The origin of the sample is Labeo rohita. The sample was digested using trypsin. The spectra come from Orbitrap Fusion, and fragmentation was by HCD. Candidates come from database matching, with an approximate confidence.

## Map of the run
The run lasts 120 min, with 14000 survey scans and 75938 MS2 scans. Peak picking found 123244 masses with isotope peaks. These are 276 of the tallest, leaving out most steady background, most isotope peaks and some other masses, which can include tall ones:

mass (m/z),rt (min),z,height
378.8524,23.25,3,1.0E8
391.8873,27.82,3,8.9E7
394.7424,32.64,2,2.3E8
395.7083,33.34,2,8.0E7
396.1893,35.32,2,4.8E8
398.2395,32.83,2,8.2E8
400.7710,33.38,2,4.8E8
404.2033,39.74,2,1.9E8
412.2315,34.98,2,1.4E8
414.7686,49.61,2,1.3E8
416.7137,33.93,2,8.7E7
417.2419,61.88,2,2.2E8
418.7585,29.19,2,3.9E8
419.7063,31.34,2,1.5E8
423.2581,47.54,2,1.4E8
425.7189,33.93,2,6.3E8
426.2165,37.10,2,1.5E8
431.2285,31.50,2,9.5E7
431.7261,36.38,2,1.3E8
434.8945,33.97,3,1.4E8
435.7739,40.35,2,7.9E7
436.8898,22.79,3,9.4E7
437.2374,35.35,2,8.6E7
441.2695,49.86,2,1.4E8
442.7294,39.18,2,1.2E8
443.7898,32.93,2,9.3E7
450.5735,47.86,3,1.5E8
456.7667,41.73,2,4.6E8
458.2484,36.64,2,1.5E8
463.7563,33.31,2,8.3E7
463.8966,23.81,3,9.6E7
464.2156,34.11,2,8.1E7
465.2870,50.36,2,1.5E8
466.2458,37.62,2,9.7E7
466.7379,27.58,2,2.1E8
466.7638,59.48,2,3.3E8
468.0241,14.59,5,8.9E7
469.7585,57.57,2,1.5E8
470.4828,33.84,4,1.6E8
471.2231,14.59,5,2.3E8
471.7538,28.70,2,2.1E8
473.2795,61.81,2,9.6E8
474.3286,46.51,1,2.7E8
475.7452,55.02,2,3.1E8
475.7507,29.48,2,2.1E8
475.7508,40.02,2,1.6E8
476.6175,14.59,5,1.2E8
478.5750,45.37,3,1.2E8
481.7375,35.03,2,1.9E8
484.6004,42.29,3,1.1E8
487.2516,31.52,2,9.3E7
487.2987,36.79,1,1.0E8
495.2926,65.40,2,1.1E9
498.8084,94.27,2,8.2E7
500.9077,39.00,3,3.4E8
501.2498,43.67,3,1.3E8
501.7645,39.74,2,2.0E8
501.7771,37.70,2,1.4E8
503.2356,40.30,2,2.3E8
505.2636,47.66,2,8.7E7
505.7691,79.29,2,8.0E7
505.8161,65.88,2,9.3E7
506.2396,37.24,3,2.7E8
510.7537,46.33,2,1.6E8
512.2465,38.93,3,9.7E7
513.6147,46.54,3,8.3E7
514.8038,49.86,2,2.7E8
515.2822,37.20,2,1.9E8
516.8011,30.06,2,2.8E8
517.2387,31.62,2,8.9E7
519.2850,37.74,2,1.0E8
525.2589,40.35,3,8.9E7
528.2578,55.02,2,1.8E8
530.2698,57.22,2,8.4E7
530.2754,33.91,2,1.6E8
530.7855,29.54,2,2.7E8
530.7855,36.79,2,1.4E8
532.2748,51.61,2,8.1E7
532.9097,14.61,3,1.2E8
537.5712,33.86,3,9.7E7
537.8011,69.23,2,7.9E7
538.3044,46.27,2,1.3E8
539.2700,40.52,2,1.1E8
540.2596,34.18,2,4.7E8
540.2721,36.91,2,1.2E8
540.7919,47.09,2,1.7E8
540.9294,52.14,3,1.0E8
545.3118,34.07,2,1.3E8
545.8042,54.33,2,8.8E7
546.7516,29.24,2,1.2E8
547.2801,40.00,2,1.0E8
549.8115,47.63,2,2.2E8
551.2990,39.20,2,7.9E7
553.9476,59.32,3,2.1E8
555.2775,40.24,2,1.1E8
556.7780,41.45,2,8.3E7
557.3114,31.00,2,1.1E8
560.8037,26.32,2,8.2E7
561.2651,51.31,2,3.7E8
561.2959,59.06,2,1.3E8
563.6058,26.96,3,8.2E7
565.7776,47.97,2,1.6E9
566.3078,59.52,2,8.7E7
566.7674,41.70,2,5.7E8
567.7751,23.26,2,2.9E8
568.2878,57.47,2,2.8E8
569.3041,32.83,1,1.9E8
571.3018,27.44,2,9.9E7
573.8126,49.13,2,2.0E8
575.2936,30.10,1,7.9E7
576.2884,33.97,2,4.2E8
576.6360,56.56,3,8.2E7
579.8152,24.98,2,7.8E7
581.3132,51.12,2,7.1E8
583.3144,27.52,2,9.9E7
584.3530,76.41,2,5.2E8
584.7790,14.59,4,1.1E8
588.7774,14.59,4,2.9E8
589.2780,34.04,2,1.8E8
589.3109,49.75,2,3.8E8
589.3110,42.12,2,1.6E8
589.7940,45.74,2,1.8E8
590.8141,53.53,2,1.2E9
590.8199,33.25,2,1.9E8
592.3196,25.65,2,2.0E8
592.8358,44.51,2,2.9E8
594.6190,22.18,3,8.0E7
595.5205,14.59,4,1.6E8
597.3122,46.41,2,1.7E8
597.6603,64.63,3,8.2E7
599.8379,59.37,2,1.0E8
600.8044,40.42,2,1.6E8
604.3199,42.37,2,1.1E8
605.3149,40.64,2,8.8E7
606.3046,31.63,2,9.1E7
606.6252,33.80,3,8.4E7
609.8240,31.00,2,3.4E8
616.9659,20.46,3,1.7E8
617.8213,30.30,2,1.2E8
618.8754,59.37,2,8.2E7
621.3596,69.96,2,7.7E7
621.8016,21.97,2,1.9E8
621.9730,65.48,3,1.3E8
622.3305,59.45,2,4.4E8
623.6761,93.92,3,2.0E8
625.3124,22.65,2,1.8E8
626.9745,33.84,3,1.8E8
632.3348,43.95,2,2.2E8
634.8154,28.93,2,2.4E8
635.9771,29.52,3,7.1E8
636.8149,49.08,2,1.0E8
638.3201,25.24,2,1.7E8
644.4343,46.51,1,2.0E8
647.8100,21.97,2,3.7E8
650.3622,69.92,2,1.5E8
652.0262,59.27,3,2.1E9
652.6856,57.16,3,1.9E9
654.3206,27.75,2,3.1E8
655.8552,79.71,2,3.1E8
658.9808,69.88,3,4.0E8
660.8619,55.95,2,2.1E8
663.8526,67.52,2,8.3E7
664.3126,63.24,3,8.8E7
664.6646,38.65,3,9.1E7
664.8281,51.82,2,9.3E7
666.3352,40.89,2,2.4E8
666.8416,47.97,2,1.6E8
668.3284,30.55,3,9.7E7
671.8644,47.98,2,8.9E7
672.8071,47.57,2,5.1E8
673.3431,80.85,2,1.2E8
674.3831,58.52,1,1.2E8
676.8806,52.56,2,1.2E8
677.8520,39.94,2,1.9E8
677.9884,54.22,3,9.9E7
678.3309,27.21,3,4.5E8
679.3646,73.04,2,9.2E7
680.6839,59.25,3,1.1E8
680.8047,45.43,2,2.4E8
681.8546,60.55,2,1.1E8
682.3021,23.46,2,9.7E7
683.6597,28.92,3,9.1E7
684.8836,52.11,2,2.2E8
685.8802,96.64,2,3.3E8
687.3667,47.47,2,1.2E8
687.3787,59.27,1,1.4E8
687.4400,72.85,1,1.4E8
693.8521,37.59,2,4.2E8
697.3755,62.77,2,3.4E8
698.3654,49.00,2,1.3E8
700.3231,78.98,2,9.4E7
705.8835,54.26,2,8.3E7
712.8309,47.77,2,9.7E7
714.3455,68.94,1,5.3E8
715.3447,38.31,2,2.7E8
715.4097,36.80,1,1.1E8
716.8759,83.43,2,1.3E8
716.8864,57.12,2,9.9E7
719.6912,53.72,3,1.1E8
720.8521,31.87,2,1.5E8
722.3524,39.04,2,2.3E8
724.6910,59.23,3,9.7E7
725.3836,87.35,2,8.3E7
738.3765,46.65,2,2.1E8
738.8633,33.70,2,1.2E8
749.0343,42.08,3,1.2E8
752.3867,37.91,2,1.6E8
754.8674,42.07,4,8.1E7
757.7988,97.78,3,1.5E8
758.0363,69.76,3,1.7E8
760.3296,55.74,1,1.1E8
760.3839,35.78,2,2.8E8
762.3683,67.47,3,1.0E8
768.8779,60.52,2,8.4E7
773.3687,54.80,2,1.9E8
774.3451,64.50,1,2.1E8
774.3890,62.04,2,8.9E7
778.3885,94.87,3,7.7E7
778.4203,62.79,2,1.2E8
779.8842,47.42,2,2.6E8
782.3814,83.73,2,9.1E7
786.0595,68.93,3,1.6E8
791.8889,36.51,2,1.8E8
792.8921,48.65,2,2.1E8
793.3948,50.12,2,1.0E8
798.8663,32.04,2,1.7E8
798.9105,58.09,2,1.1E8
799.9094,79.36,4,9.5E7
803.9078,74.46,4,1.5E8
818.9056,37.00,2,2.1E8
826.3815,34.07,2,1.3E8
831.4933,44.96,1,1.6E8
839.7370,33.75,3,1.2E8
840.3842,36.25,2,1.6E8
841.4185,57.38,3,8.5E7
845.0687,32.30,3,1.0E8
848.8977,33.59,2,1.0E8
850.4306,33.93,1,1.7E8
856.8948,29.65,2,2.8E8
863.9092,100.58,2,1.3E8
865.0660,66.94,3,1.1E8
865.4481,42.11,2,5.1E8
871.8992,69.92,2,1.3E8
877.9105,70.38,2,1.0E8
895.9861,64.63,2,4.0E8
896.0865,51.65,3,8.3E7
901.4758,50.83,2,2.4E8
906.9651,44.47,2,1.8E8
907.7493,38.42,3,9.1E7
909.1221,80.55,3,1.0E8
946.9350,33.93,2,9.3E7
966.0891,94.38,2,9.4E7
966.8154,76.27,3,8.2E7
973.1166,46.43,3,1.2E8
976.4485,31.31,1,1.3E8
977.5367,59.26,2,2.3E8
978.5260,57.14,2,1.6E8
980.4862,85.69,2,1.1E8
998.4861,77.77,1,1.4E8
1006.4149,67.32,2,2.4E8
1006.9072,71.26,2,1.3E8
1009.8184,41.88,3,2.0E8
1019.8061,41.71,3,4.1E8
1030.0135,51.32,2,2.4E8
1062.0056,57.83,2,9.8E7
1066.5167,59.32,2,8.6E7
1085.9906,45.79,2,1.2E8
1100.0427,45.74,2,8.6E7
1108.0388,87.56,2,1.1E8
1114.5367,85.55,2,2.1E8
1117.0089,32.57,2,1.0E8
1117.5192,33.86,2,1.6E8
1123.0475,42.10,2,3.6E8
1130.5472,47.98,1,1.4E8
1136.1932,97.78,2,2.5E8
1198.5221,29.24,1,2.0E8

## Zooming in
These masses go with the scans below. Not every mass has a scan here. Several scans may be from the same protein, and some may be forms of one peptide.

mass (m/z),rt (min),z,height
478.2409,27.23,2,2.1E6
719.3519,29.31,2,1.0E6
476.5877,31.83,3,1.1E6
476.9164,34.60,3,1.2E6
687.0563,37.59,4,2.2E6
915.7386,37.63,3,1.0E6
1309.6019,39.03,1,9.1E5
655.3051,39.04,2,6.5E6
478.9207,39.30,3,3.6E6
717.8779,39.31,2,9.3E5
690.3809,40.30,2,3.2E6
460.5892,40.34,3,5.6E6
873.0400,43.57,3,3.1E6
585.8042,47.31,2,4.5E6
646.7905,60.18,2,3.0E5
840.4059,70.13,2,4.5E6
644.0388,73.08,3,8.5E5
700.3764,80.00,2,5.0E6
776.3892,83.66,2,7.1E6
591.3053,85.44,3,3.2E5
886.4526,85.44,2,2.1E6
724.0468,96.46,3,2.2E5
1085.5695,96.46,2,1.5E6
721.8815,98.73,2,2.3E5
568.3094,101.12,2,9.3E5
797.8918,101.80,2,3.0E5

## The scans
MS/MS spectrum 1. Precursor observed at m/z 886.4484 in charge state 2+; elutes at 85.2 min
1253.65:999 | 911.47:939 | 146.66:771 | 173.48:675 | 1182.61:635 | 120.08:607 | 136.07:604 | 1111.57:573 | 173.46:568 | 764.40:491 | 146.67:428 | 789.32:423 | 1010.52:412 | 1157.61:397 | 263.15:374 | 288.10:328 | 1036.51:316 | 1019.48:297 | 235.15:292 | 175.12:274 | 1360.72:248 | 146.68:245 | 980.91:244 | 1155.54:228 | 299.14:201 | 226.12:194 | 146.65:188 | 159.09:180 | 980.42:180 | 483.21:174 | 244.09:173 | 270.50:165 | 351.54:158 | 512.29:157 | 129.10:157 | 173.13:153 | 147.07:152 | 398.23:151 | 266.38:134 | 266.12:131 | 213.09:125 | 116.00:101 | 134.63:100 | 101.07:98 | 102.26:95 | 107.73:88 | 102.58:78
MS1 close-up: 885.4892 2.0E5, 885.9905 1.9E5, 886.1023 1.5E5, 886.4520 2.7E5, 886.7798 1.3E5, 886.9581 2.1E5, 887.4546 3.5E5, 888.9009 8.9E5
Candidate: SSSSGIAATVFGGTGFLGR [0.90]
From: NADH dehydrogenase [ubiquinone] 1 alpha subcomplex subunit 9, mitochondrial (ROHU_022475, A0A498MTT4)
Interpreted peaks: 175.12 is y1, 764.40 is y8, 911.47 is y9, 1010.52 is y10, 1111.57 is y11, 1182.61 is y12, 1253.65 is y13, 244.09 is b3-H2O, 147.07 is a2, 120.08 is imm(F)

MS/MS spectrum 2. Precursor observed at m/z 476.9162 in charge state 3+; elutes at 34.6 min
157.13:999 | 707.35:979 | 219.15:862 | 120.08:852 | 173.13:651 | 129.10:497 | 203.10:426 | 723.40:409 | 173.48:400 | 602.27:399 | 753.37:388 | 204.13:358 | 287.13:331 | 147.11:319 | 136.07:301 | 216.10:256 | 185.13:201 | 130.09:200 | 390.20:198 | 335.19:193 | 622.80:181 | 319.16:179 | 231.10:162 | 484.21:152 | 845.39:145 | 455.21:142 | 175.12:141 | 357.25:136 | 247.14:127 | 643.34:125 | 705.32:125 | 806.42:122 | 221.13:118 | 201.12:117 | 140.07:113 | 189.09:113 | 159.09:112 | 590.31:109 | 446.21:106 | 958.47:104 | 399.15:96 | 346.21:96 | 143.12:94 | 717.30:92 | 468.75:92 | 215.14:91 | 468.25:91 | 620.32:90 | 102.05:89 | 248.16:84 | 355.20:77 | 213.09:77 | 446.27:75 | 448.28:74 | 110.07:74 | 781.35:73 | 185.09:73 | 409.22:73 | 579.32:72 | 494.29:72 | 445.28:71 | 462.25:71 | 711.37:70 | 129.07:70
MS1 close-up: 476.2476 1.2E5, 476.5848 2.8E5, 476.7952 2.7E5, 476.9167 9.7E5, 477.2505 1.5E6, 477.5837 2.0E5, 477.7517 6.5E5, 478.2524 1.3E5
Candidate: AITNAIKDPDAN[Deamidated]GK [0.99]
From: NADH dehydrogenase [ubiquinone] 1 alpha subcomplex subunit 9, mitochondrial (ROHU_022475, A0A498MTT4)
Interpreted peaks: 147.11 is y1, 204.13 is y2, 319.16 is y3, 390.20 is y4, 602.27 is y6, 717.30 is y7, 845.39 is y8, 958.47 is y9, 622.80 is y12 2+, 185.13 is b2, 129.10 is y1-H2O, 130.09 is y1-NH3, 157.13 is a2, 287.13 is int. TNA, 399.15 is int. DPDA

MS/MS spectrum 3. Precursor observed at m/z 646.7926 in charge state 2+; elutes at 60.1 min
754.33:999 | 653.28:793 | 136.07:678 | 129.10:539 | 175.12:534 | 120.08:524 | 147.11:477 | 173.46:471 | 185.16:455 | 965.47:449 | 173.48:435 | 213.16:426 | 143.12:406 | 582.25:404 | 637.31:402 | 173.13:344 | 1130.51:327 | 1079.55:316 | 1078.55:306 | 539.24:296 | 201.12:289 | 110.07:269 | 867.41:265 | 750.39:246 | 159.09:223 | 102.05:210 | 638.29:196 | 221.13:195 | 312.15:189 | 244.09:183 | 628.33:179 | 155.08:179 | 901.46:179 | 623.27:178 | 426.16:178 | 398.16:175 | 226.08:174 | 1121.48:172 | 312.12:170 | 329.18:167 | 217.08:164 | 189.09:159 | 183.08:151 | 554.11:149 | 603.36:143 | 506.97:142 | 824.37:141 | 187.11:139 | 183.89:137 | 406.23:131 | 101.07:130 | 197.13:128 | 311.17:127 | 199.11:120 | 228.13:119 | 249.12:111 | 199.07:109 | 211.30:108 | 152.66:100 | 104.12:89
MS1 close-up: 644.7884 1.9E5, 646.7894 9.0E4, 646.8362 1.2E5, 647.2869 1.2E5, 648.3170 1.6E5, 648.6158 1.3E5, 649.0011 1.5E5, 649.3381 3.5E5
Candidate: [Gln->pyro-Glu]-QAENLTAEYDR [0.99]
From: Endoplasmic reticulum transmembrane protein (H4Q32_007619, A0ABQ8MG87)
Interpreted peaks: 175.12 is y1, 582.25 is y4, 653.28 is y5, 754.33 is y6, 867.41 is y7, 183.08 is b2, 312.12 is b3, 426.16 is b4, 539.24 is b5, 623.27 is b6-NH3, 155.08 is a2, 398.16 is a4, 311.17 is int. NLT-H2O, 329.18 is int. NLT, 101.07 is imm(Q), 102.05 is imm(E), 136.07 is imm(Y)

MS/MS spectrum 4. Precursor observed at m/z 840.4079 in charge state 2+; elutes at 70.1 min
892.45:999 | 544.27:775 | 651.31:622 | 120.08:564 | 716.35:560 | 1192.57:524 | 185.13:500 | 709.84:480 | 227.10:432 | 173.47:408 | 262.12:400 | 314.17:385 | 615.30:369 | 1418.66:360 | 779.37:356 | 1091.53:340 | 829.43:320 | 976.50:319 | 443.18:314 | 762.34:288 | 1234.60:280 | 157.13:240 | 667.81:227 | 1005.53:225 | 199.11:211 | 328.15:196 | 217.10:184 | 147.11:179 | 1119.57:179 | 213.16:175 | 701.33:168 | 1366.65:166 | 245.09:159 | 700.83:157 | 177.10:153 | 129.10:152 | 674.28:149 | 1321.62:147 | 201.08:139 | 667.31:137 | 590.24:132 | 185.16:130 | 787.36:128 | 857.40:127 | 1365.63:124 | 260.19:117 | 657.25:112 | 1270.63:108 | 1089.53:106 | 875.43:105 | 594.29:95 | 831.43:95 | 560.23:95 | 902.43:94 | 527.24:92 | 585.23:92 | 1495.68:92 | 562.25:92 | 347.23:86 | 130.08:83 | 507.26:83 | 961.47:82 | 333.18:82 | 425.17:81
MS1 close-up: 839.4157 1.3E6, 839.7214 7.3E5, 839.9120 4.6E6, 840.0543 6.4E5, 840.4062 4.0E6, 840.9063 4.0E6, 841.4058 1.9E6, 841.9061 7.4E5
Candidate: IAEMDNILQGSC[Carbamidomethyl]SLK as its M+1 isotope [0.90]
From: Proteasome activator complex subunit 1 (ROHU_020909, A0A498N022)
Interpreted peaks: 147.11 is y1, 260.19 is y2, 347.23 is y3, 507.26 is y4, 594.29 is y5, 651.31 is y6, 779.37 is y7, 892.45 is y8, 1005.53 is y9, 1119.57 is y10, 1234.60 is y11, 1365.63 is y12, 185.13 is b2, 314.17 is b3, 560.23 is b5, 674.28 is b6, 787.36 is b7, 129.10 is y1-H2O, 130.08 is y1-NH3, 762.34 is y7-NH3, 875.43 is y8-NH3, 657.25 is b6-NH3, 157.13 is a2, 1366.65 is y12 13C

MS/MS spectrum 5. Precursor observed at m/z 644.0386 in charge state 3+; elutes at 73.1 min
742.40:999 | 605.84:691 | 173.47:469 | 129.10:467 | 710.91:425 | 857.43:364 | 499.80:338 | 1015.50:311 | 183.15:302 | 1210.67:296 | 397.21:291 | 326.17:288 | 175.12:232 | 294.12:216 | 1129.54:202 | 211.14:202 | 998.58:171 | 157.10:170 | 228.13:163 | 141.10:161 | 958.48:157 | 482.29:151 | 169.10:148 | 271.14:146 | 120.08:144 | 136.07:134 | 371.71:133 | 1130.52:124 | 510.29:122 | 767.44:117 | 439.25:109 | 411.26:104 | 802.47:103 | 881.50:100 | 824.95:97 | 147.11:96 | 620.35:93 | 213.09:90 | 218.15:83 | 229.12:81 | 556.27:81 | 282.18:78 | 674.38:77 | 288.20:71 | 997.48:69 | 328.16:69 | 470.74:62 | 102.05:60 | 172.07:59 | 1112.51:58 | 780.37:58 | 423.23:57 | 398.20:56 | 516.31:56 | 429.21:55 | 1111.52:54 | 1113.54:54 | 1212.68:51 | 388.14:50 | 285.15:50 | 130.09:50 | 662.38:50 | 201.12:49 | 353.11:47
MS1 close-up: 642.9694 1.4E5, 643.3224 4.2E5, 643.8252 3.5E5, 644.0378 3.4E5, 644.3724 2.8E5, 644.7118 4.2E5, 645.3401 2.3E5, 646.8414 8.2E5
Candidate: APLDIPIPDPVKEELKR [0.99]
From: Proteasome activator complex subunit 1 (ROHU_020909, A0A498N022)
Interpreted peaks: 175.12 is y1, 674.38 is y5, 802.47 is y6, 998.58 is y8, 499.80 is y8 2+, 1210.67 is y10, 605.84 is y10 2+, 662.38 is y11 2+, 710.91 is y12 2+, 767.44 is y13 2+, 824.95 is y14 2+, 881.50 is y15 2+, 169.10 is b2, 282.18 is b3, 397.21 is b4, 510.29 is b5, 620.35 is b12-NH3 2+, 141.10 is a2, 482.29 is a5, 326.17 is int. PLD, 439.25 is int. PLDI, 102.05 is imm(E)

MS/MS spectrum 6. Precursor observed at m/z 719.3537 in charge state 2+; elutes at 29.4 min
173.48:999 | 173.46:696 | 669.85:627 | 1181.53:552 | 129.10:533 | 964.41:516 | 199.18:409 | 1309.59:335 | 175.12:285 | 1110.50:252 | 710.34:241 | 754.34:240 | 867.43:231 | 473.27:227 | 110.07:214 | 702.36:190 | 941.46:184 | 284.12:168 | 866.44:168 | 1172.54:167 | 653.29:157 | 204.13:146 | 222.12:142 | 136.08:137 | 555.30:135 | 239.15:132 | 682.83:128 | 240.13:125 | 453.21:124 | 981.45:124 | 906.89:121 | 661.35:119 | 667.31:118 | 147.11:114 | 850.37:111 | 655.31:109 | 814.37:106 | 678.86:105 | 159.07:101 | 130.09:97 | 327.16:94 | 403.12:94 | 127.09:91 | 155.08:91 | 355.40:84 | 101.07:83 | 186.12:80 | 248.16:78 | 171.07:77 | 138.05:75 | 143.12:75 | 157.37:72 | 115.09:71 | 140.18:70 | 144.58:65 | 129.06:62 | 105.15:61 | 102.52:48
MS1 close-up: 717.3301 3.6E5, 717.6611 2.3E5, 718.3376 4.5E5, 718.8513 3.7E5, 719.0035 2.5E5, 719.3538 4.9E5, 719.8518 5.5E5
Compared with scan 3, this peptide measures about 145.12 Da heavier. Recurring here: that scan's y1, y5 and y6.
Candidate: KQAENLTAEYDR [0.99]
From: Endoplasmic reticulum transmembrane protein (H4Q32_007619, A0ABQ8MG87)
Interpreted peaks: 175.12 is y1, 453.21 is y3, 653.29 is y5, 754.34 is y6, 981.45 is y8, 1110.50 is y9, 1181.53 is y10, 1309.59 is y11, 655.31 is y11 2+, 239.15 is b2-H2O, 240.13 is b2-NH3, 710.34 is p-H2O 2+, 101.07 is imm(Q), 136.08 is imm(Y)

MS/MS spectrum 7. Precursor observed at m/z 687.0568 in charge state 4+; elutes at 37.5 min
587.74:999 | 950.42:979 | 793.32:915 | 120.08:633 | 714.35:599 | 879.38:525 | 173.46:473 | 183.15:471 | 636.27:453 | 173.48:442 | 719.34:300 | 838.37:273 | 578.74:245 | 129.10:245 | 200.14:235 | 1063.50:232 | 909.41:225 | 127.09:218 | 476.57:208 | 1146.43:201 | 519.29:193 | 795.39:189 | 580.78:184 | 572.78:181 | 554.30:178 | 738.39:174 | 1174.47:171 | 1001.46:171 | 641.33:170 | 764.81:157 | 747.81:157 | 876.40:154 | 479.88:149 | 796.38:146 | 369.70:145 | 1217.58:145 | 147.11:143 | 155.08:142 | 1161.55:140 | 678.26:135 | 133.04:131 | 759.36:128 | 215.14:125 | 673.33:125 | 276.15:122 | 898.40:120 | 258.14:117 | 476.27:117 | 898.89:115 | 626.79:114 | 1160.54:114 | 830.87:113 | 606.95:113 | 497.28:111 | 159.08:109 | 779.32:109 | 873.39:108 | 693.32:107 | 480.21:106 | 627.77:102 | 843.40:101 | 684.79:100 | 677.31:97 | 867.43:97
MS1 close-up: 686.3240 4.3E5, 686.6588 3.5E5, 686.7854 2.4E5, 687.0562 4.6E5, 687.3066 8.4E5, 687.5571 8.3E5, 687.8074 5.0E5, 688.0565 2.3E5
Candidate: KGGDKEEEDEGPPC[Carbamidomethyl]GPIAC[Carbamidomethyl]NETVEK [0.99]
From: Proteasome activator complex subunit 1 (ROHU_020909, A0A498N022)
Interpreted peaks: 147.11 is y1, 276.15 is y2, 476.27 is y4, 719.34 is y6, 879.38 is y7, 950.42 is y8, 1063.50 is y9, 1160.54 is y10, 580.78 is y10 2+, 1217.58 is y11, 873.39 is b8, 1174.47 is b11, 587.74 is b11 2+, 636.27 is b12 2+, 684.79 is b13 2+, 764.81 is b14 2+, 793.32 is b15 2+, 898.40 is b17 2+, 129.10 is y1-H2O, 258.14 is y2-H2O, 578.74 is b11-H2O 2+, 127.09 is int. GP-CO, 155.08 is int. GP, 133.04 is imm(C(cam))

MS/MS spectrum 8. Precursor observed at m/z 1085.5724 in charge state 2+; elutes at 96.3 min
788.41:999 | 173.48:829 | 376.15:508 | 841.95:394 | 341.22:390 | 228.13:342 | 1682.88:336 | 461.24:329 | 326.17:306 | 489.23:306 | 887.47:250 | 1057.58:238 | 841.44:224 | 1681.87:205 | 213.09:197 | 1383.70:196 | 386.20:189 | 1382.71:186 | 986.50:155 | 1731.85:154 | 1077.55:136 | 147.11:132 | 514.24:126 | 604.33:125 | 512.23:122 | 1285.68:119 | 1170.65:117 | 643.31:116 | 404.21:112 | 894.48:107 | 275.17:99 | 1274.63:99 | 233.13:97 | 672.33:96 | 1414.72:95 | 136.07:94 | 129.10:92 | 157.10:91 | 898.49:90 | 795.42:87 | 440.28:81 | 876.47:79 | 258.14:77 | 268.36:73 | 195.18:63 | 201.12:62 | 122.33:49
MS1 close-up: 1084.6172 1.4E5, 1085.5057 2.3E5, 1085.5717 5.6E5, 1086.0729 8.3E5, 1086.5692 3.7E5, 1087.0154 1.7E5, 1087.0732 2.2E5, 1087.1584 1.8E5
Candidate: YPDLPGLEDLGIVPSSIEQK [0.99]
From: NADH dehydrogenase [ubiquinone] 1 alpha subcomplex subunit 9, mitochondrial (ROHU_022475, A0A498MTT4)
Interpreted peaks: 147.11 is y1, 275.17 is y2, 404.21 is y3, 604.33 is y5, 788.41 is y7, 887.47 is y8, 1057.58 is y10, 1170.65 is y11, 1285.68 is y12, 1414.72 is y13, 1681.87 is y16, 841.44 is y16 2+, 376.15 is b3, 489.23 is b4, 643.31 is b6, 1382.71 is b13, 129.10 is y1-H2O, 258.14 is y2-NH3, 386.20 is y3-H2O, 233.13 is a2, 461.24 is a4, 201.12 is int. SI, 213.09 is int. PD, 326.17 is int. PDL, 512.23 is int. PGLED, 514.24 is int. PSSIE, 136.07 is imm(Y), 841.95 is y16 2+ 13C, 1383.70 is b13 13C, 1682.88 is y16 13C

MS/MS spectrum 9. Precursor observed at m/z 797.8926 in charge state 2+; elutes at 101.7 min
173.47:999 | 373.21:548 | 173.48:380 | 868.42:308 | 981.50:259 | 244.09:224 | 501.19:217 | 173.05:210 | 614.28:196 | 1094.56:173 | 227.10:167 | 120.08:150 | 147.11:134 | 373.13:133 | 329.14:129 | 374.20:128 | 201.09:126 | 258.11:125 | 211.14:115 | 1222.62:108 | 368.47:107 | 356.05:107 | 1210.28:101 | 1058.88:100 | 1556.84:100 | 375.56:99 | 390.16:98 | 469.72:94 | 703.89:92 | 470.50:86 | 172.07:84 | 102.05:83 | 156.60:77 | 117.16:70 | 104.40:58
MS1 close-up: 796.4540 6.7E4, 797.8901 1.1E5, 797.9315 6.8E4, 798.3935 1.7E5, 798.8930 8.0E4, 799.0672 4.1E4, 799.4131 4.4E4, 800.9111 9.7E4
Candidate: [Carbamyl]-EAEQLISNFFPEK [0.90]
From: Proteasome activator complex subunit 1 (ROHU_020909, A0A498N022)
Interpreted peaks: 147.11 is y1, 373.21 is y3, 868.42 is y7, 981.50 is y8, 1094.56 is y9, 1222.62 is y10, 173.05 is b1, 244.09 is b2, 373.13 is b3, 501.19 is b4, 614.28 is b5, 201.09 is int. AE, 227.10 is int. PE, 258.11 is int. EQ, 329.14 is int. AEQ, 102.05 is imm(E), 120.08 is imm(F)

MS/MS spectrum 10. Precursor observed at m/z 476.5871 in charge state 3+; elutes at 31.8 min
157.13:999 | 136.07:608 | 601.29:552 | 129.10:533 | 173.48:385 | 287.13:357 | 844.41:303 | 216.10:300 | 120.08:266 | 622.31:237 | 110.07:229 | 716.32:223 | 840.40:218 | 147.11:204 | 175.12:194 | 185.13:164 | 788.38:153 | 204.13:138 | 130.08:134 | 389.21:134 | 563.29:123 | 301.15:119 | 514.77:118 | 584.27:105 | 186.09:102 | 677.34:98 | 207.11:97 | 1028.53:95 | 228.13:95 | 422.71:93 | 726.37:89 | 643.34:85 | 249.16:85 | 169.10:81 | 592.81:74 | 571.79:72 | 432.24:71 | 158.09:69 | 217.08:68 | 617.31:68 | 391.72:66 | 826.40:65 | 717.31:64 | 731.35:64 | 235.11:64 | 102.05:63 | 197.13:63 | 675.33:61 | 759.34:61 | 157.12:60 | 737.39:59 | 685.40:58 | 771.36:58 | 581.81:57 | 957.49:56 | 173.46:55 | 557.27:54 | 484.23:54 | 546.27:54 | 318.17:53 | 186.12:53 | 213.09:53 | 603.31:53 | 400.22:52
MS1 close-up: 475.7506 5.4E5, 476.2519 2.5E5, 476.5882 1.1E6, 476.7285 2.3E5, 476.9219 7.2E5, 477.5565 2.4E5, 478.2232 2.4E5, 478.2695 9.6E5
Against scan 2, this peptide measures about 0.99 Da lighter. The peaks in common include that scan's b2, y1 and y2. Shifted by that mass: that scan's y3 to 318.17, y4 to 389.21, y6 to 601.29, y7 to 716.32, y8 to 844.41.
Candidate: AITNAIKDPDANGK [0.99]
From: NADH dehydrogenase [ubiquinone] 1 alpha subcomplex subunit 9, mitochondrial (ROHU_022475, A0A498MTT4)
Interpreted peaks: 147.11 is y1, 204.13 is y2, 318.17 is y3, 389.21 is y4, 601.29 is y6, 301.15 is y6 2+, 716.32 is y7, 844.41 is y8, 422.71 is y8 2+, 957.49 is y9, 1028.53 is y10, 514.77 is y10 2+, 571.79 is y11 2+, 622.31 is y12 2+, 185.13 is b2, 400.22 is b4, 129.10 is y1-H2O, 130.08 is y1-NH3, 186.12 is y2-H2O, 584.27 is y6-NH3, 826.40 is y8-H2O, 157.13 is a2, 158.09 is int. NA-CO, 186.09 is int. NA, 213.09 is int. DP, 216.10 is int. TN, 287.13 is int. TNA

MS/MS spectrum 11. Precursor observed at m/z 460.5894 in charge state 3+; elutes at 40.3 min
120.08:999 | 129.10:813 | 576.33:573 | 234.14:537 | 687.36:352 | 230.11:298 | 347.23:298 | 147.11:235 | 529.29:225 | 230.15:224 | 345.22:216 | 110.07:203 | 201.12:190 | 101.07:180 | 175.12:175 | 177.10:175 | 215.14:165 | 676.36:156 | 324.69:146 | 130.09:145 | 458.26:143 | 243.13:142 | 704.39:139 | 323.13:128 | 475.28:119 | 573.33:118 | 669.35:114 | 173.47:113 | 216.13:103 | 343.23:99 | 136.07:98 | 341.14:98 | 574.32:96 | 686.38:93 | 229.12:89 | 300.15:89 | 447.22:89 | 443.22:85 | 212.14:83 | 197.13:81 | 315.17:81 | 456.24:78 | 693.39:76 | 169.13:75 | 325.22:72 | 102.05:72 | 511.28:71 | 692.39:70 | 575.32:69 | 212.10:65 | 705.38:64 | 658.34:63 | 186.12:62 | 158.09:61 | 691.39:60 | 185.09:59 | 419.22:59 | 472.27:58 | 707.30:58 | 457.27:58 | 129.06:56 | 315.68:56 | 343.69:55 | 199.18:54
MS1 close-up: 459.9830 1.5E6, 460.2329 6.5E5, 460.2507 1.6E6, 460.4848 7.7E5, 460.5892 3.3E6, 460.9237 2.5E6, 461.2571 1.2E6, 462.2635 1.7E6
Candidate: TKIEGFQTQISK [0.99]
From: Proteasome activator complex subunit 1 (ROHU_020909, A0A498N022)
Interpreted peaks: 147.11 is y1, 234.14 is y2, 347.23 is y3, 475.28 is y4, 576.33 is y5, 704.39 is y6, 230.15 is b2, 343.23 is b3, 472.27 is b4, 529.29 is b5, 676.36 is b6, 129.10 is y1-H2O, 130.09 is y1-NH3, 216.13 is y2-H2O, 457.27 is y4-H2O, 458.26 is y4-NH3, 686.38 is y6-H2O, 687.36 is y6-NH3, 343.69 is y6-H2O 2+, 212.14 is b2-H2O, 325.22 is b3-H2O, 511.28 is b5-H2O, 201.12 is int. IS, 212.10 is int. QT-H2O, 215.14 is int. IE-CO, 230.11 is int. QT, 243.13 is int. IE, 300.15 is int. IEG, 447.22 is int. IEGF, 101.07 is imm(Q), 102.05 is imm(E), 120.08 is imm(F)

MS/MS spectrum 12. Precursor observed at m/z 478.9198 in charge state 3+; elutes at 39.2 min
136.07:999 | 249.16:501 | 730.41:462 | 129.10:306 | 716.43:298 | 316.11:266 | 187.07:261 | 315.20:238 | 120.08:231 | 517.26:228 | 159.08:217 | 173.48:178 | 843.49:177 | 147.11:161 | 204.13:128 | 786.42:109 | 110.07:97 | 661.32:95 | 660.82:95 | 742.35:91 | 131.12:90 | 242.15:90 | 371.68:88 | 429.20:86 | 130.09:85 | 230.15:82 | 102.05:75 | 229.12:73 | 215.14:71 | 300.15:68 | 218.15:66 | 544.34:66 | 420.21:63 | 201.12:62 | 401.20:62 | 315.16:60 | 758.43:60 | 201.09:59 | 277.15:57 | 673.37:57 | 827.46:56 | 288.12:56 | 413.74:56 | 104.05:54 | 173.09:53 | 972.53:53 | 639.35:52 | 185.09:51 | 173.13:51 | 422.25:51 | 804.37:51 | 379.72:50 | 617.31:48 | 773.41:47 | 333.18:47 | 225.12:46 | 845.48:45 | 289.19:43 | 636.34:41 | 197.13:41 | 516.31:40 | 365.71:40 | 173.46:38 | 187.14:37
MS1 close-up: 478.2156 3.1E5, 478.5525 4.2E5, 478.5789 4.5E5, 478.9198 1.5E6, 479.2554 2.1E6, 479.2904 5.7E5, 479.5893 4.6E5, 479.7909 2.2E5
Candidate: YLDAEIGETKPAK [0.99]
From: NADH dehydrogenase [ubiquinone] 1 alpha subcomplex subunit 9, mitochondrial (ROHU_022475, A0A498MTT4)
Interpreted peaks: 147.11 is y1, 218.15 is y2, 315.20 is y3, 544.34 is y5, 730.41 is y7, 365.71 is y7 2+, 843.49 is y8, 422.25 is y8 2+, 972.53 is y9, 636.34 is y12 2+, 277.15 is b2, 129.10 is y1-H2O, 130.09 is y1-NH3, 201.12 is y2-NH3, 249.16 is a2, 159.08 is int. DA-CO, 173.09 is int. AE-CO, 187.07 is int. DA, 201.09 is int. AE, 229.12 is int. LD, 230.15 is int. TK, 288.12 is int. GET, 300.15 is int. LDA, 316.11 is int. DAE, 401.20 is int. IGET, 429.20 is int. LDAE, 102.05 is imm(E), 136.07 is imm(Y)
Likely interfering peptide: LSNRPAFMPSEGK, charge 3, m/z 478.58; its peaks: 204.13 is y2, 315.16 is b3, 333.18 is y3, 420.21 is y4, 517.26 is y5, 639.35 is b6, 786.42 is b7

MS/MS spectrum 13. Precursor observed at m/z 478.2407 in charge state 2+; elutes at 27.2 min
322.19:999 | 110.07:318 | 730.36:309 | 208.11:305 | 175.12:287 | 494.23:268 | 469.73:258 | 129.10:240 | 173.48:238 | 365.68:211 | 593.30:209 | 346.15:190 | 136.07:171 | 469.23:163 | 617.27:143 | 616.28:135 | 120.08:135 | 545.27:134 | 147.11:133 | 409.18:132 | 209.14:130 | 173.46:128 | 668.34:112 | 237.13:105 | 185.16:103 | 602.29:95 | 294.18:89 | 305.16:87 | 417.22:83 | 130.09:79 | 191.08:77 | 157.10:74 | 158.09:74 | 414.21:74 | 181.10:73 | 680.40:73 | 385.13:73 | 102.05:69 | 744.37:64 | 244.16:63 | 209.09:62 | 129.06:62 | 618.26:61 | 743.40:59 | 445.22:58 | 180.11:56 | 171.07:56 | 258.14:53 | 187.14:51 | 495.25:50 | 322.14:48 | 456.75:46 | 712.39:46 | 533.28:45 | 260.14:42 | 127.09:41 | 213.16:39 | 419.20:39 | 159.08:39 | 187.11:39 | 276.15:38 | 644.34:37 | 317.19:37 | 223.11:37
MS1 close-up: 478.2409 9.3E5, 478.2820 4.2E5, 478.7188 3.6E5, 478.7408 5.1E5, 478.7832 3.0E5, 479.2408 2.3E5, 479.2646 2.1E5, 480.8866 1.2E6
Candidate: QPHVGDFR [0.99]
From: Proteasome activator complex subunit 1 (ROHU_020909, A0A498N022)
Interpreted peaks: 175.12 is y1, 322.19 is y2, 494.23 is y4, 593.30 is y5, 730.36 is y6, 365.68 is y6 2+, 414.21 is y7 2+, 260.14 is b5 2+, 158.09 is y1-NH3, 305.16 is y2-NH3, 419.20 is y3-H2O, 208.11 is b2-H2O, 209.09 is b2-NH3, 346.15 is b3-NH3, 445.22 is b4-NH3, 616.28 is b6-H2O, 617.27 is b6-NH3, 469.23 is p-H2O 2+, 129.10 is int. VG-CO, 157.10 is int. VG, 209.14 is int. HV-CO, 237.13 is int. HV, 409.18 is int. HVGD, 110.07 is imm(H), 120.08 is imm(F)

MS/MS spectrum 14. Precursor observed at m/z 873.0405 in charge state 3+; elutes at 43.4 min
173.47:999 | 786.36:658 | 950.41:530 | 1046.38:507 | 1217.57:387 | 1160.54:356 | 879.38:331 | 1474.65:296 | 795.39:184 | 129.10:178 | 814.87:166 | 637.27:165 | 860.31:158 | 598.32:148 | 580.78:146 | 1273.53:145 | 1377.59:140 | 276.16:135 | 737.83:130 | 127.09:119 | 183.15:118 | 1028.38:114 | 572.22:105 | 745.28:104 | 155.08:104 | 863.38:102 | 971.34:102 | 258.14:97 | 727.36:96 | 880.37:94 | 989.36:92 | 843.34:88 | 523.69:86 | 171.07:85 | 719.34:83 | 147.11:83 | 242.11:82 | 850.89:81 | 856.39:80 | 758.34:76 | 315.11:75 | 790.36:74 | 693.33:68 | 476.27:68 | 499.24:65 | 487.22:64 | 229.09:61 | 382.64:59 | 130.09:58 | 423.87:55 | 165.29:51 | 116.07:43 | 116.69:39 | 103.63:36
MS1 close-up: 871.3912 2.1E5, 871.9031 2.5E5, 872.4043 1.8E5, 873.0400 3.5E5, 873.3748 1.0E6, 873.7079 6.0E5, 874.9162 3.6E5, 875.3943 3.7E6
Relative to scan 7, the neutral mass is about 128.10 Da lighter. Recurring here: scan 7's y2, y4, y6, y7, y8, y10, y10 2+ and y11. Moved by the same mass, divided by the ion's charge: that scan's b8 to 745.28 (b7 here), b11 to 1046.38 (b10 here), b11 2+ to 523.69 (b10 2+ here), b12 2+ to 572.22 (b11 2+ here).
Candidate: GGDKEEEDEGPPC[Carbamidomethyl]GPIAC[Carbamidomethyl]NETVEK [0.99]
From: Proteasome activator complex subunit 1 (ROHU_020909, A0A498N022)
Interpreted peaks: 147.11 is y1, 276.16 is y2, 476.27 is y4, 719.34 is y6, 879.38 is y7, 950.41 is y8, 1160.54 is y10, 580.78 is y10 2+, 1217.57 is y11, 1377.59 is y12, 1474.65 is y13, 737.83 is y13 2+, 786.36 is y14 2+, 814.87 is y15 2+, 487.22 is b5, 745.28 is b7, 860.31 is b8, 989.36 is b9, 1046.38 is b10, 523.69 is b10 2+, 572.22 is b11 2+, 129.10 is y1-H2O, 130.09 is y1-NH3, 258.14 is y2-H2O, 171.07 is b4-NH3 2+, 971.34 is b9-H2O, 1028.38 is b10-H2O, 127.09 is int. GP-CO, 155.08 is int. GP, 315.11 is int. PC[Carbamidomethyl]G

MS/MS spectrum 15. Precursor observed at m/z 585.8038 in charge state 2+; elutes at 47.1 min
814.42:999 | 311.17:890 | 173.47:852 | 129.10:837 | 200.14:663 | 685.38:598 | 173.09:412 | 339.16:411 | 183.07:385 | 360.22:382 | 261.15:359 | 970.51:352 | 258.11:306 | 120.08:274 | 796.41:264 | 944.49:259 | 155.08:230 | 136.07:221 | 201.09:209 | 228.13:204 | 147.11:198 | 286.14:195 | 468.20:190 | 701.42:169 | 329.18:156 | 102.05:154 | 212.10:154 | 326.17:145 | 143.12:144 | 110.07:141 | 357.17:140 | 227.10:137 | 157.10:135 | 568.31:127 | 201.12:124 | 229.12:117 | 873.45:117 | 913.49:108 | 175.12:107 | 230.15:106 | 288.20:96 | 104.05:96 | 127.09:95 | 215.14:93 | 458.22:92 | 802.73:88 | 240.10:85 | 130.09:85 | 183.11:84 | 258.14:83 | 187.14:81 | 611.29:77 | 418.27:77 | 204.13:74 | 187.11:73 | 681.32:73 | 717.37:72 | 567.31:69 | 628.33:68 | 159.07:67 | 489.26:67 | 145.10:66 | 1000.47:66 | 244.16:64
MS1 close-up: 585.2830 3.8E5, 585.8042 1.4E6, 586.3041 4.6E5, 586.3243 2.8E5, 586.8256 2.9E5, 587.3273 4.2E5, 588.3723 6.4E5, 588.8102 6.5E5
Candidate: EAGVEVPEVGGK [0.99]
From: Endoplasmic reticulum transmembrane protein (H4Q32_007619, A0ABQ8MG87)
Interpreted peaks: 147.11 is y1, 204.13 is y2, 261.15 is y3, 360.22 is y4, 489.26 is y5, 685.38 is y7, 814.42 is y8, 913.49 is y9, 970.51 is y10, 201.09 is b2, 258.11 is b3, 357.17 is b4, 129.10 is y1-H2O, 130.09 is y1-NH3, 187.11 is y2-NH3, 568.31 is y6-H2O, 796.41 is y8-H2O, 183.07 is b2-H2O, 240.10 is b3-H2O, 339.16 is b4-H2O, 468.20 is b5-H2O, 102.05 is a1, 173.09 is a2, 329.18 is a4, 157.10 is int. GV, 201.12 is int. VE-CO, 227.10 is int. PE, 228.13 is int. AGV, 229.12 is int. VE, 286.14 is int. GVE, 326.17 is int. EVP

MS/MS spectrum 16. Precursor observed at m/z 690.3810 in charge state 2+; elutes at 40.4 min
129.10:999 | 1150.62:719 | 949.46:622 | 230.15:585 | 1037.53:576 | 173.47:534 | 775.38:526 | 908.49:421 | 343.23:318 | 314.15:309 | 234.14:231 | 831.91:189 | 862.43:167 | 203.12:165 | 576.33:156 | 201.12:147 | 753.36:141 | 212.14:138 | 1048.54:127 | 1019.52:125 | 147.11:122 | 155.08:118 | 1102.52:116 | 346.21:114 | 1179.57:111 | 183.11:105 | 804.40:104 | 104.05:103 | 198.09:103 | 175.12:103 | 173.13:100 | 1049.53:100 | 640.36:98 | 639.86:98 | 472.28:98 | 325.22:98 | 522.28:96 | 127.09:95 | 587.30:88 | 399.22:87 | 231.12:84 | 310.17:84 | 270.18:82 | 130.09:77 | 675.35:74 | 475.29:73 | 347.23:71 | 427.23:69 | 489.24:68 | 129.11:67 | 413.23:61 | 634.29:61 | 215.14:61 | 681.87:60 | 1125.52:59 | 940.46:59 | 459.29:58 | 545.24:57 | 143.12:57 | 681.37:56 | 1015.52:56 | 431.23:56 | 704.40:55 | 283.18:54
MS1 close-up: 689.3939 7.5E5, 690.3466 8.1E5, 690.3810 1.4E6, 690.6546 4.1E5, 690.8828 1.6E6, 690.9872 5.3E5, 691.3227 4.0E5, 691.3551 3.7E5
Same neutral mass as scan 11, at another charge and at about the same time. Shared peaks include that scan's b3, b4, y1, y2, y3, y4, y5 and y6.
Candidate: TKIEGFQTQISK [0.99]
From: Proteasome activator complex subunit 1 (ROHU_020909, A0A498N022)
Interpreted peaks: 147.11 is y1, 234.14 is y2, 347.23 is y3, 475.29 is y4, 576.33 is y5, 704.40 is y6, 908.49 is y8, 1037.53 is y9, 1150.62 is y10, 639.86 is y11 2+, 230.15 is b2, 343.23 is b3, 472.28 is b4, 129.10 is y1-H2O, 130.09 is y1-NH3, 1019.52 is y9-H2O, 212.14 is b2-H2O, 325.22 is b3-H2O, 1015.52 is b9-H2O, 681.37 is p-H2O 2+, 681.87 is p-NH3 2+, 640.36 is y11 2+ 13C

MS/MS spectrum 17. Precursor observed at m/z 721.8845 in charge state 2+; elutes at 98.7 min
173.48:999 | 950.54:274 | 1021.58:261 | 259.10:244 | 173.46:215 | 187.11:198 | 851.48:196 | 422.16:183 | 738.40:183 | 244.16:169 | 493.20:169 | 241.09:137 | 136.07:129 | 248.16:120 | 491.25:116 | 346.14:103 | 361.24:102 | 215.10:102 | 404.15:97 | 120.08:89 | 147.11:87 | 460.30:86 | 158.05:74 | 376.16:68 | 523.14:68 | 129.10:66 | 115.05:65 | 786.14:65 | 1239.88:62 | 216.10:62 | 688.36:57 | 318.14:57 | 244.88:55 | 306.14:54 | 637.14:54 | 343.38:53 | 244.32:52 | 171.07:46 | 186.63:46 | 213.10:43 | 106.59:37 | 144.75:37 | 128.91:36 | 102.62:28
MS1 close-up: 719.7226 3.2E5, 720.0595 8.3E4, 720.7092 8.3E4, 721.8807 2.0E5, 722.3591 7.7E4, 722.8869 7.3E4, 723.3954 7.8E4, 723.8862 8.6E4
Candidate: [Carbamyl]-NTYAVLYDVITK [0.90]
From: Proteasome activator complex subunit 1 (ROHU_020909, A0A498N022)
Interpreted peaks: 147.11 is y1, 248.16 is y2, 361.24 is y3, 738.40 is y6, 851.48 is y7, 1021.58 is y9, 158.05 is b1, 259.10 is b2, 422.16 is b3, 493.20 is b4, 129.10 is y1-H2O, 241.09 is b2-H2O, 404.15 is b3-H2O, 491.25 is int. VLYD, 136.07 is imm(Y)

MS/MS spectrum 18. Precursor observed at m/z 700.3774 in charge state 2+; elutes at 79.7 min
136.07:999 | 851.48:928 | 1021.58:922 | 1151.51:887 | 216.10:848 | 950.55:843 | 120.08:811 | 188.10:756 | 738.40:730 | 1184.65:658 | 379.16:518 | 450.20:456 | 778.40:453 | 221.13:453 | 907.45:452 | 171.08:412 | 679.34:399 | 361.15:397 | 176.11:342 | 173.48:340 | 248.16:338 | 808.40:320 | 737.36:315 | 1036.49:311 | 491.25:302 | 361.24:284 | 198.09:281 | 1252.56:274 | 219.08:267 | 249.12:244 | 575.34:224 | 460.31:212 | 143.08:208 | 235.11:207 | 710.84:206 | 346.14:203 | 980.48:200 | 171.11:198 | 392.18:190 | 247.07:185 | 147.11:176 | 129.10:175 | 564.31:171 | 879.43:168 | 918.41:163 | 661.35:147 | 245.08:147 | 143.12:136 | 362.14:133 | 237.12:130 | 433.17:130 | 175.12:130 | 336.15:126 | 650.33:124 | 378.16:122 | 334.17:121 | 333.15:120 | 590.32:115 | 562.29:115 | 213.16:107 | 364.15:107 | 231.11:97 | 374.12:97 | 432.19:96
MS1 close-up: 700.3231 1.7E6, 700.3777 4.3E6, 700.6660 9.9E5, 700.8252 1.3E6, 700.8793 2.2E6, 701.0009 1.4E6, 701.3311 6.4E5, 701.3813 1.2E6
Compared with scan 17, this peptide measures about 43.01 Da lighter. The peaks in common include scan 17's y1, y2, y3, y6, y7 and y9. Shifted by that mass: that scan's b4 to 450.20.
Candidate: NTYAVLYDVITK [0.99]
From: Proteasome activator complex subunit 1 (ROHU_020909, A0A498N022)
Interpreted peaks: 147.11 is y1, 248.16 is y2, 361.24 is y3, 460.31 is y4, 575.34 is y5, 738.40 is y6, 851.48 is y7, 950.55 is y8, 1021.58 is y9, 1184.65 is y10, 216.10 is b2, 379.16 is b3, 450.20 is b4, 129.10 is y1-H2O, 198.09 is b2-H2O, 361.15 is b3-H2O, 362.14 is b3-NH3, 432.19 is b4-H2O, 433.17 is b4-NH3, 188.10 is a2, 143.12 is int. AV-CO, 171.11 is int. AV, 213.16 is int. VL, 235.11 is int. YA, 334.17 is int. YAV, 336.15 is int. TYA, 378.16 is int. YDV, 392.18 is int. LYD, 491.25 is int. VLYD, 136.07 is imm(Y)
Likely interfering peptide: FTDEEVDELFR, charge 2, m/z 700.32; its peaks: 175.12 is y1, 249.12 is b2, 364.15 is b3, 564.31 is y4, 679.34 is y5, 778.40 is y6, 907.45 is y7, 1036.49 is y8, 1151.51 is y9, 1252.56 is y10

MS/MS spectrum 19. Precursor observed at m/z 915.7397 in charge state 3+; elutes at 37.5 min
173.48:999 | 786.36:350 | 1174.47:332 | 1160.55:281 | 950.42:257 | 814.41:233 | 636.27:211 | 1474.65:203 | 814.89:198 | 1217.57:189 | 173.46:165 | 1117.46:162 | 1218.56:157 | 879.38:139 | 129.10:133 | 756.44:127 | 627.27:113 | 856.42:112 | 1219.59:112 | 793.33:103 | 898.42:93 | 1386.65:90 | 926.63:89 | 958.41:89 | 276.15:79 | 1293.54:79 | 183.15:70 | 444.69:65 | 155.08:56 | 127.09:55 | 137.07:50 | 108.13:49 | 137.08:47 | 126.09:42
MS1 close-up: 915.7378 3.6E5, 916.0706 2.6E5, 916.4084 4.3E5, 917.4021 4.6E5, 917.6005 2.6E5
Same neutral mass as scan 7, in a different charge state and at about the same time. Shared peaks include that scan's b11, b12 2+, y2, y7, y8, y10 and y11.
Candidate: KGGDKEEEDEGPPC[Carbamidomethyl]GPIAC[Carbamidomethyl]NETVEK [0.90]
From: Proteasome activator complex subunit 1 (ROHU_020909, A0A498N022)
Interpreted peaks: 276.15 is y2, 879.38 is y7, 950.42 is y8, 1160.55 is y10, 1217.57 is y11, 1474.65 is y13, 786.36 is y14 2+, 1117.46 is b10, 1174.47 is b11, 636.27 is b12 2+, 129.10 is y1-H2O, 627.27 is b12-H2O 2+, 127.09 is int. GP-CO, 155.08 is int. GP

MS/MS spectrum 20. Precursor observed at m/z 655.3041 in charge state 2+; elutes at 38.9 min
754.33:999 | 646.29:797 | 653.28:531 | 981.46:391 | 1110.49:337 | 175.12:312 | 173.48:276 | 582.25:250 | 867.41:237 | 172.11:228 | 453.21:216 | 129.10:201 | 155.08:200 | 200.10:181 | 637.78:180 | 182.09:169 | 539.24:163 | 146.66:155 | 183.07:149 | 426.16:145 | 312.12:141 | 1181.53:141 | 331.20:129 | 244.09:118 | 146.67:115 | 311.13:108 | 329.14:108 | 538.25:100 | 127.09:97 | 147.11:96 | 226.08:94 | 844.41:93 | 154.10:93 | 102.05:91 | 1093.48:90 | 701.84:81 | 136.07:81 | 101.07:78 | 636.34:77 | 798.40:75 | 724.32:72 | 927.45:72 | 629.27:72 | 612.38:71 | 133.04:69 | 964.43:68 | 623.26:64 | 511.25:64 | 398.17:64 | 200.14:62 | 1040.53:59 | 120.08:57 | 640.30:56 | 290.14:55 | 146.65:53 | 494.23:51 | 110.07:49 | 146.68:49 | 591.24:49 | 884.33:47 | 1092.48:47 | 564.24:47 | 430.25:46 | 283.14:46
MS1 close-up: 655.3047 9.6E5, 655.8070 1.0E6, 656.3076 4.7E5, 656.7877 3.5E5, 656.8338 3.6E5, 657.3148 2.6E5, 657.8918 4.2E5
Against scan 3, this peptide measures about 17.02 Da heavier. The peaks in common include scan 3's y1, y4, y5, y6 and y7. Moved by the same mass: scan 3's b2 to 200.10, b3 to 329.14.
Candidate: QAENLTAEYDR [0.99]
From: Endoplasmic reticulum transmembrane protein (H4Q32_007619, A0ABQ8MG87)
Interpreted peaks: 175.12 is y1, 290.14 is y2, 453.21 is y3, 582.25 is y4, 653.28 is y5, 754.33 is y6, 867.41 is y7, 981.46 is y8, 1110.49 is y9, 1181.53 is y10, 200.10 is b2, 329.14 is b3, 564.24 is y4-H2O, 964.43 is y8-NH3, 1092.48 is y9-H2O, 1093.48 is y9-NH3, 182.09 is b2-H2O, 183.07 is b2-NH3, 311.13 is b3-H2O, 312.12 is b3-NH3, 426.16 is b4-NH3, 538.25 is b5-H2O, 539.24 is b5-NH3, 101.07 is a1, 172.11 is a2, 646.29 is p-H2O 2+, 226.08 is int. EN-H2O, 244.09 is int. EN, 102.05 is imm(E), 136.07 is imm(Y)

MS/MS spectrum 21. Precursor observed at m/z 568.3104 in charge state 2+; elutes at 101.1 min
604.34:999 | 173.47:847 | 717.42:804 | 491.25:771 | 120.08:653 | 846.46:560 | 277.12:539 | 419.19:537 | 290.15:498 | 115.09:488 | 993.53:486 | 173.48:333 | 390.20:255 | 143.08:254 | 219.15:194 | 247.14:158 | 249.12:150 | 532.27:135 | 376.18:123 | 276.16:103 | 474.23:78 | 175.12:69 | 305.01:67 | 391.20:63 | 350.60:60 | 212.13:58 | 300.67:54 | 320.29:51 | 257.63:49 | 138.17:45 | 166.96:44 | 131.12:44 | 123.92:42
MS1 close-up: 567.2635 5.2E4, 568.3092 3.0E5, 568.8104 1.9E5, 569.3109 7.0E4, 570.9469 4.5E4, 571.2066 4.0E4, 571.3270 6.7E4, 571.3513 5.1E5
Candidate: [Carbamyl]-VFELLTNTR [0.90]
From: Proteasome activator complex subunit 1 (ROHU_020909, A0A498N022)
Interpreted peaks: 175.12 is y1, 276.16 is y2, 390.20 is y3, 491.25 is y4, 604.34 is y5, 717.42 is y6, 846.46 is y7, 993.53 is y8, 143.08 is b1, 290.15 is b2, 419.19 is b3, 532.27 is b4, 474.23 is y4-NH3, 115.09 is a1, 249.12 is int. FE-CO, 277.12 is int. FE, 120.08 is imm(F)

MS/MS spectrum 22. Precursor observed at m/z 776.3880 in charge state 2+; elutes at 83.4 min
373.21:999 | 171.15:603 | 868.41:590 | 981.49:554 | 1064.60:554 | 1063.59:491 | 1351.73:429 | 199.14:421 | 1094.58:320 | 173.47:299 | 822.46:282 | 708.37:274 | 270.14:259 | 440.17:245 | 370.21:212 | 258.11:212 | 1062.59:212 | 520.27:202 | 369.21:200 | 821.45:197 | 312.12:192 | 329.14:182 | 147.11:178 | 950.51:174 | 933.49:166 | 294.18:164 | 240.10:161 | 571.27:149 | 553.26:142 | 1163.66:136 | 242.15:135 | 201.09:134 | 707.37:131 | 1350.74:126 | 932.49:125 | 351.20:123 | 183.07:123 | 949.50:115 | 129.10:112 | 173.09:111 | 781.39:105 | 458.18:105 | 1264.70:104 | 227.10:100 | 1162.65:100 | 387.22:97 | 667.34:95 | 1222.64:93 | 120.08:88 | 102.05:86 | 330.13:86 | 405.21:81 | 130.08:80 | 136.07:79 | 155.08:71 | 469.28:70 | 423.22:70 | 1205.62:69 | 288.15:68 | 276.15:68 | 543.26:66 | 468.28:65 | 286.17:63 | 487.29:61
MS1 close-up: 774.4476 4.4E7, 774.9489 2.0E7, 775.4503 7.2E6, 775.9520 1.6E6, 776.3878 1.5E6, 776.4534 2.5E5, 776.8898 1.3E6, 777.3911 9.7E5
Compared with scan 9, the neutral mass is about 43.01 Da lighter. The peaks in common include scan 9's y1, y3, y7, y8, y9 and y10. Moved by the same mass: that scan's b2 to 201.09, b3 to 330.13, b4 to 458.18, b5 to 571.27.
Candidate: EAEQLISNFFPEK [0.99]
From: Proteasome activator complex subunit 1 (ROHU_020909, A0A498N022)
Interpreted peaks: 147.11 is y1, 276.15 is y2, 373.21 is y3, 520.27 is y4, 667.34 is y5, 781.39 is y6, 868.41 is y7, 981.49 is y8, 1094.58 is y9, 1222.64 is y10, 201.09 is b2, 330.13 is b3, 458.18 is b4, 571.27 is b5, 129.10 is y1-H2O, 130.08 is y1-NH3, 1205.62 is y10-NH3, 183.07 is b2-H2O, 312.12 is b3-H2O, 440.17 is b4-H2O, 553.26 is b5-H2O, 102.05 is a1, 173.09 is a2, 329.14 is int. AEQ, 120.08 is imm(F)

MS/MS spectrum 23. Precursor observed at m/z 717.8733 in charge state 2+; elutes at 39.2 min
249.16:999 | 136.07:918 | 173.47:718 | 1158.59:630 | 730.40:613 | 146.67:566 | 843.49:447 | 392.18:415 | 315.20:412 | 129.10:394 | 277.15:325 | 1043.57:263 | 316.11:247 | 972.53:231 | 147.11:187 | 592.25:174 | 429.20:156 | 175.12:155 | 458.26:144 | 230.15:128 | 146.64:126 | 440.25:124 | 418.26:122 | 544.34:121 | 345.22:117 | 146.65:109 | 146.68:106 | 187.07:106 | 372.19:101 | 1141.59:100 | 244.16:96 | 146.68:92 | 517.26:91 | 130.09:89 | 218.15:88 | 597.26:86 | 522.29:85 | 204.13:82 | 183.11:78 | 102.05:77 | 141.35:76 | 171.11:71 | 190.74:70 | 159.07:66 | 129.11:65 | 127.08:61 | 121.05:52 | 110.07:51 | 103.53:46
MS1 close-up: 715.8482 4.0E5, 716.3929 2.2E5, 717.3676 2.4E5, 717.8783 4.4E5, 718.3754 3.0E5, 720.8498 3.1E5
Same neutral mass as scan 12, at another charge and at about the same time. The peaks in common include scan 12's b2, y1, y2, y3, y5, y7, y8 and y9.
Candidate: YLDAEIGETKPAK [0.90]
From: NADH dehydrogenase [ubiquinone] 1 alpha subcomplex subunit 9, mitochondrial (ROHU_022475, A0A498MTT4)
Interpreted peaks: 147.11 is y1, 218.15 is y2, 315.20 is y3, 544.34 is y5, 730.40 is y7, 843.49 is y8, 972.53 is y9, 1043.57 is y10, 522.29 is y10 2+, 1158.59 is y11, 277.15 is b2, 392.18 is b3, 592.25 is b5, 129.10 is y1-H2O, 130.09 is y1-NH3, 1141.59 is y11-NH3, 249.16 is a2, 159.07 is int. DA-CO, 171.11 is int. IG, 187.07 is int. DA, 230.15 is int. TK, 316.11 is int. DAE, 429.20 is int. LDAE, 102.05 is imm(E), 136.07 is imm(Y)

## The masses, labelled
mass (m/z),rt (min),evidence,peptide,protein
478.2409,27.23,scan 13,QPHVGDFR,Proteasome activator complex subunit 1 (A0A498N022)
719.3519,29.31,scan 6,KQAENLTAEYDR,Endoplasmic reticulum transmembrane protein (A0ABQ8MG87)
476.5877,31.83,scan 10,AITNAIKDPDANGK,"NADH dehydrogenase [ubiquinone] 1 alpha subcomplex subunit 9, mitochondrial (A0A498MTT4)"
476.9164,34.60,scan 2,AITNAIKDPDAN[Deamidated]GK,"NADH dehydrogenase [ubiquinone] 1 alpha subcomplex subunit 9, mitochondrial (A0A498MTT4)"
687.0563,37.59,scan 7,KGGDKEEEDEGPPC[Carbamidomethyl]GPIAC[Carbamidomethyl]NETVEK,Proteasome activator complex subunit 1 (A0A498N022)
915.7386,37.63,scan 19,KGGDKEEEDEGPPC[Carbamidomethyl]GPIAC[Carbamidomethyl]NETVEK,Proteasome activator complex subunit 1 (A0A498N022)
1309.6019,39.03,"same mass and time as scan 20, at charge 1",QAENLTAEYDR,Endoplasmic reticulum transmembrane protein (A0ABQ8MG87)
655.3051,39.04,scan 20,QAENLTAEYDR,Endoplasmic reticulum transmembrane protein (A0ABQ8MG87)
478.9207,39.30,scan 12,YLDAEIGETKPAK,"NADH dehydrogenase [ubiquinone] 1 alpha subcomplex subunit 9, mitochondrial (A0A498MTT4)"
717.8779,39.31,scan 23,YLDAEIGETKPAK,"NADH dehydrogenase [ubiquinone] 1 alpha subcomplex subunit 9, mitochondrial (A0A498MTT4)"
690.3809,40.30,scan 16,TKIEGFQTQISK,Proteasome activator complex subunit 1 (A0A498N022)
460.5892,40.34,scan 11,TKIEGFQTQISK,Proteasome activator complex subunit 1 (A0A498N022)
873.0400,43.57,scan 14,GGDKEEEDEGPPC[Carbamidomethyl]GPIAC[Carbamidomethyl]NETVEK,Proteasome activator complex subunit 1 (A0A498N022)
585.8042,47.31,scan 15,EAGVEVPEVGGK,Endoplasmic reticulum transmembrane protein (A0ABQ8MG87)
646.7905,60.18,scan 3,[Gln->pyro-Glu]-QAENLTAEYDR,Endoplasmic reticulum transmembrane protein (A0ABQ8MG87)
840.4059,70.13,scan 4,IAEMDNILQGSC[Carbamidomethyl]SLK as its M+1 isotope,Proteasome activator complex subunit 1 (A0A498N022)
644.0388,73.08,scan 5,APLDIPIPDPVKEELKR,Proteasome activator complex subunit 1 (A0A498N022)
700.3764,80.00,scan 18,NTYAVLYDVITK,Proteasome activator complex subunit 1 (A0A498N022)
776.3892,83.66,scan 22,EAEQLISNFFPEK,Proteasome activator complex subunit 1 (A0A498N022)
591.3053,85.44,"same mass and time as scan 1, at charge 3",SSSSGIAATVFGGTGFLGR,"NADH dehydrogenase [ubiquinone] 1 alpha subcomplex subunit 9, mitochondrial (A0A498MTT4)"
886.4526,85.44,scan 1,SSSSGIAATVFGGTGFLGR,"NADH dehydrogenase [ubiquinone] 1 alpha subcomplex subunit 9, mitochondrial (A0A498MTT4)"
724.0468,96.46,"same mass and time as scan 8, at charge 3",YPDLPGLEDLGIVPSSIEQK,"NADH dehydrogenase [ubiquinone] 1 alpha subcomplex subunit 9, mitochondrial (A0A498MTT4)"
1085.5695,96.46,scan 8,YPDLPGLEDLGIVPSSIEQK,"NADH dehydrogenase [ubiquinone] 1 alpha subcomplex subunit 9, mitochondrial (A0A498MTT4)"
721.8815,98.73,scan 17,[Carbamyl]-NTYAVLYDVITK,Proteasome activator complex subunit 1 (A0A498N022)
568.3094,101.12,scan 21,[Carbamyl]-VFELLTNTR,Proteasome activator complex subunit 1 (A0A498N022)
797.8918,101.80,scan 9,[Carbamyl]-EAEQLISNFFPEK,Proteasome activator complex subunit 1 (A0A498N022)

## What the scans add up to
- Scans 1, 2, 8, 10, 12 and 23: 4 peptides of NADH dehydrogenase [ubiquinone] 1 alpha subcomplex subunit 9, mitochondrial (ROHU_022475, A0A498MTT4). These scans cover residues 650-668, 850-863, 931-950 and 963-975 of its 979 residues.
- Scans 3, 6, 15 and 20: 3 peptides of Endoplasmic reticulum transmembrane protein (H4Q32_007619, A0ABQ8MG87). These scans cover residues 68-79 and 121-132 of its 153 residues.
- Scans 4, 5, 7, 9, 11, 13, 14, 16, 17, 18, 19, 21 and 22: 9 peptides of Proteasome activator complex subunit 1 (ROHU_020909, A0A498N022). These scans cover residues 34-61, 68-84, 97-121, 165-185, 200-207 and 230-241 of its 260 residues.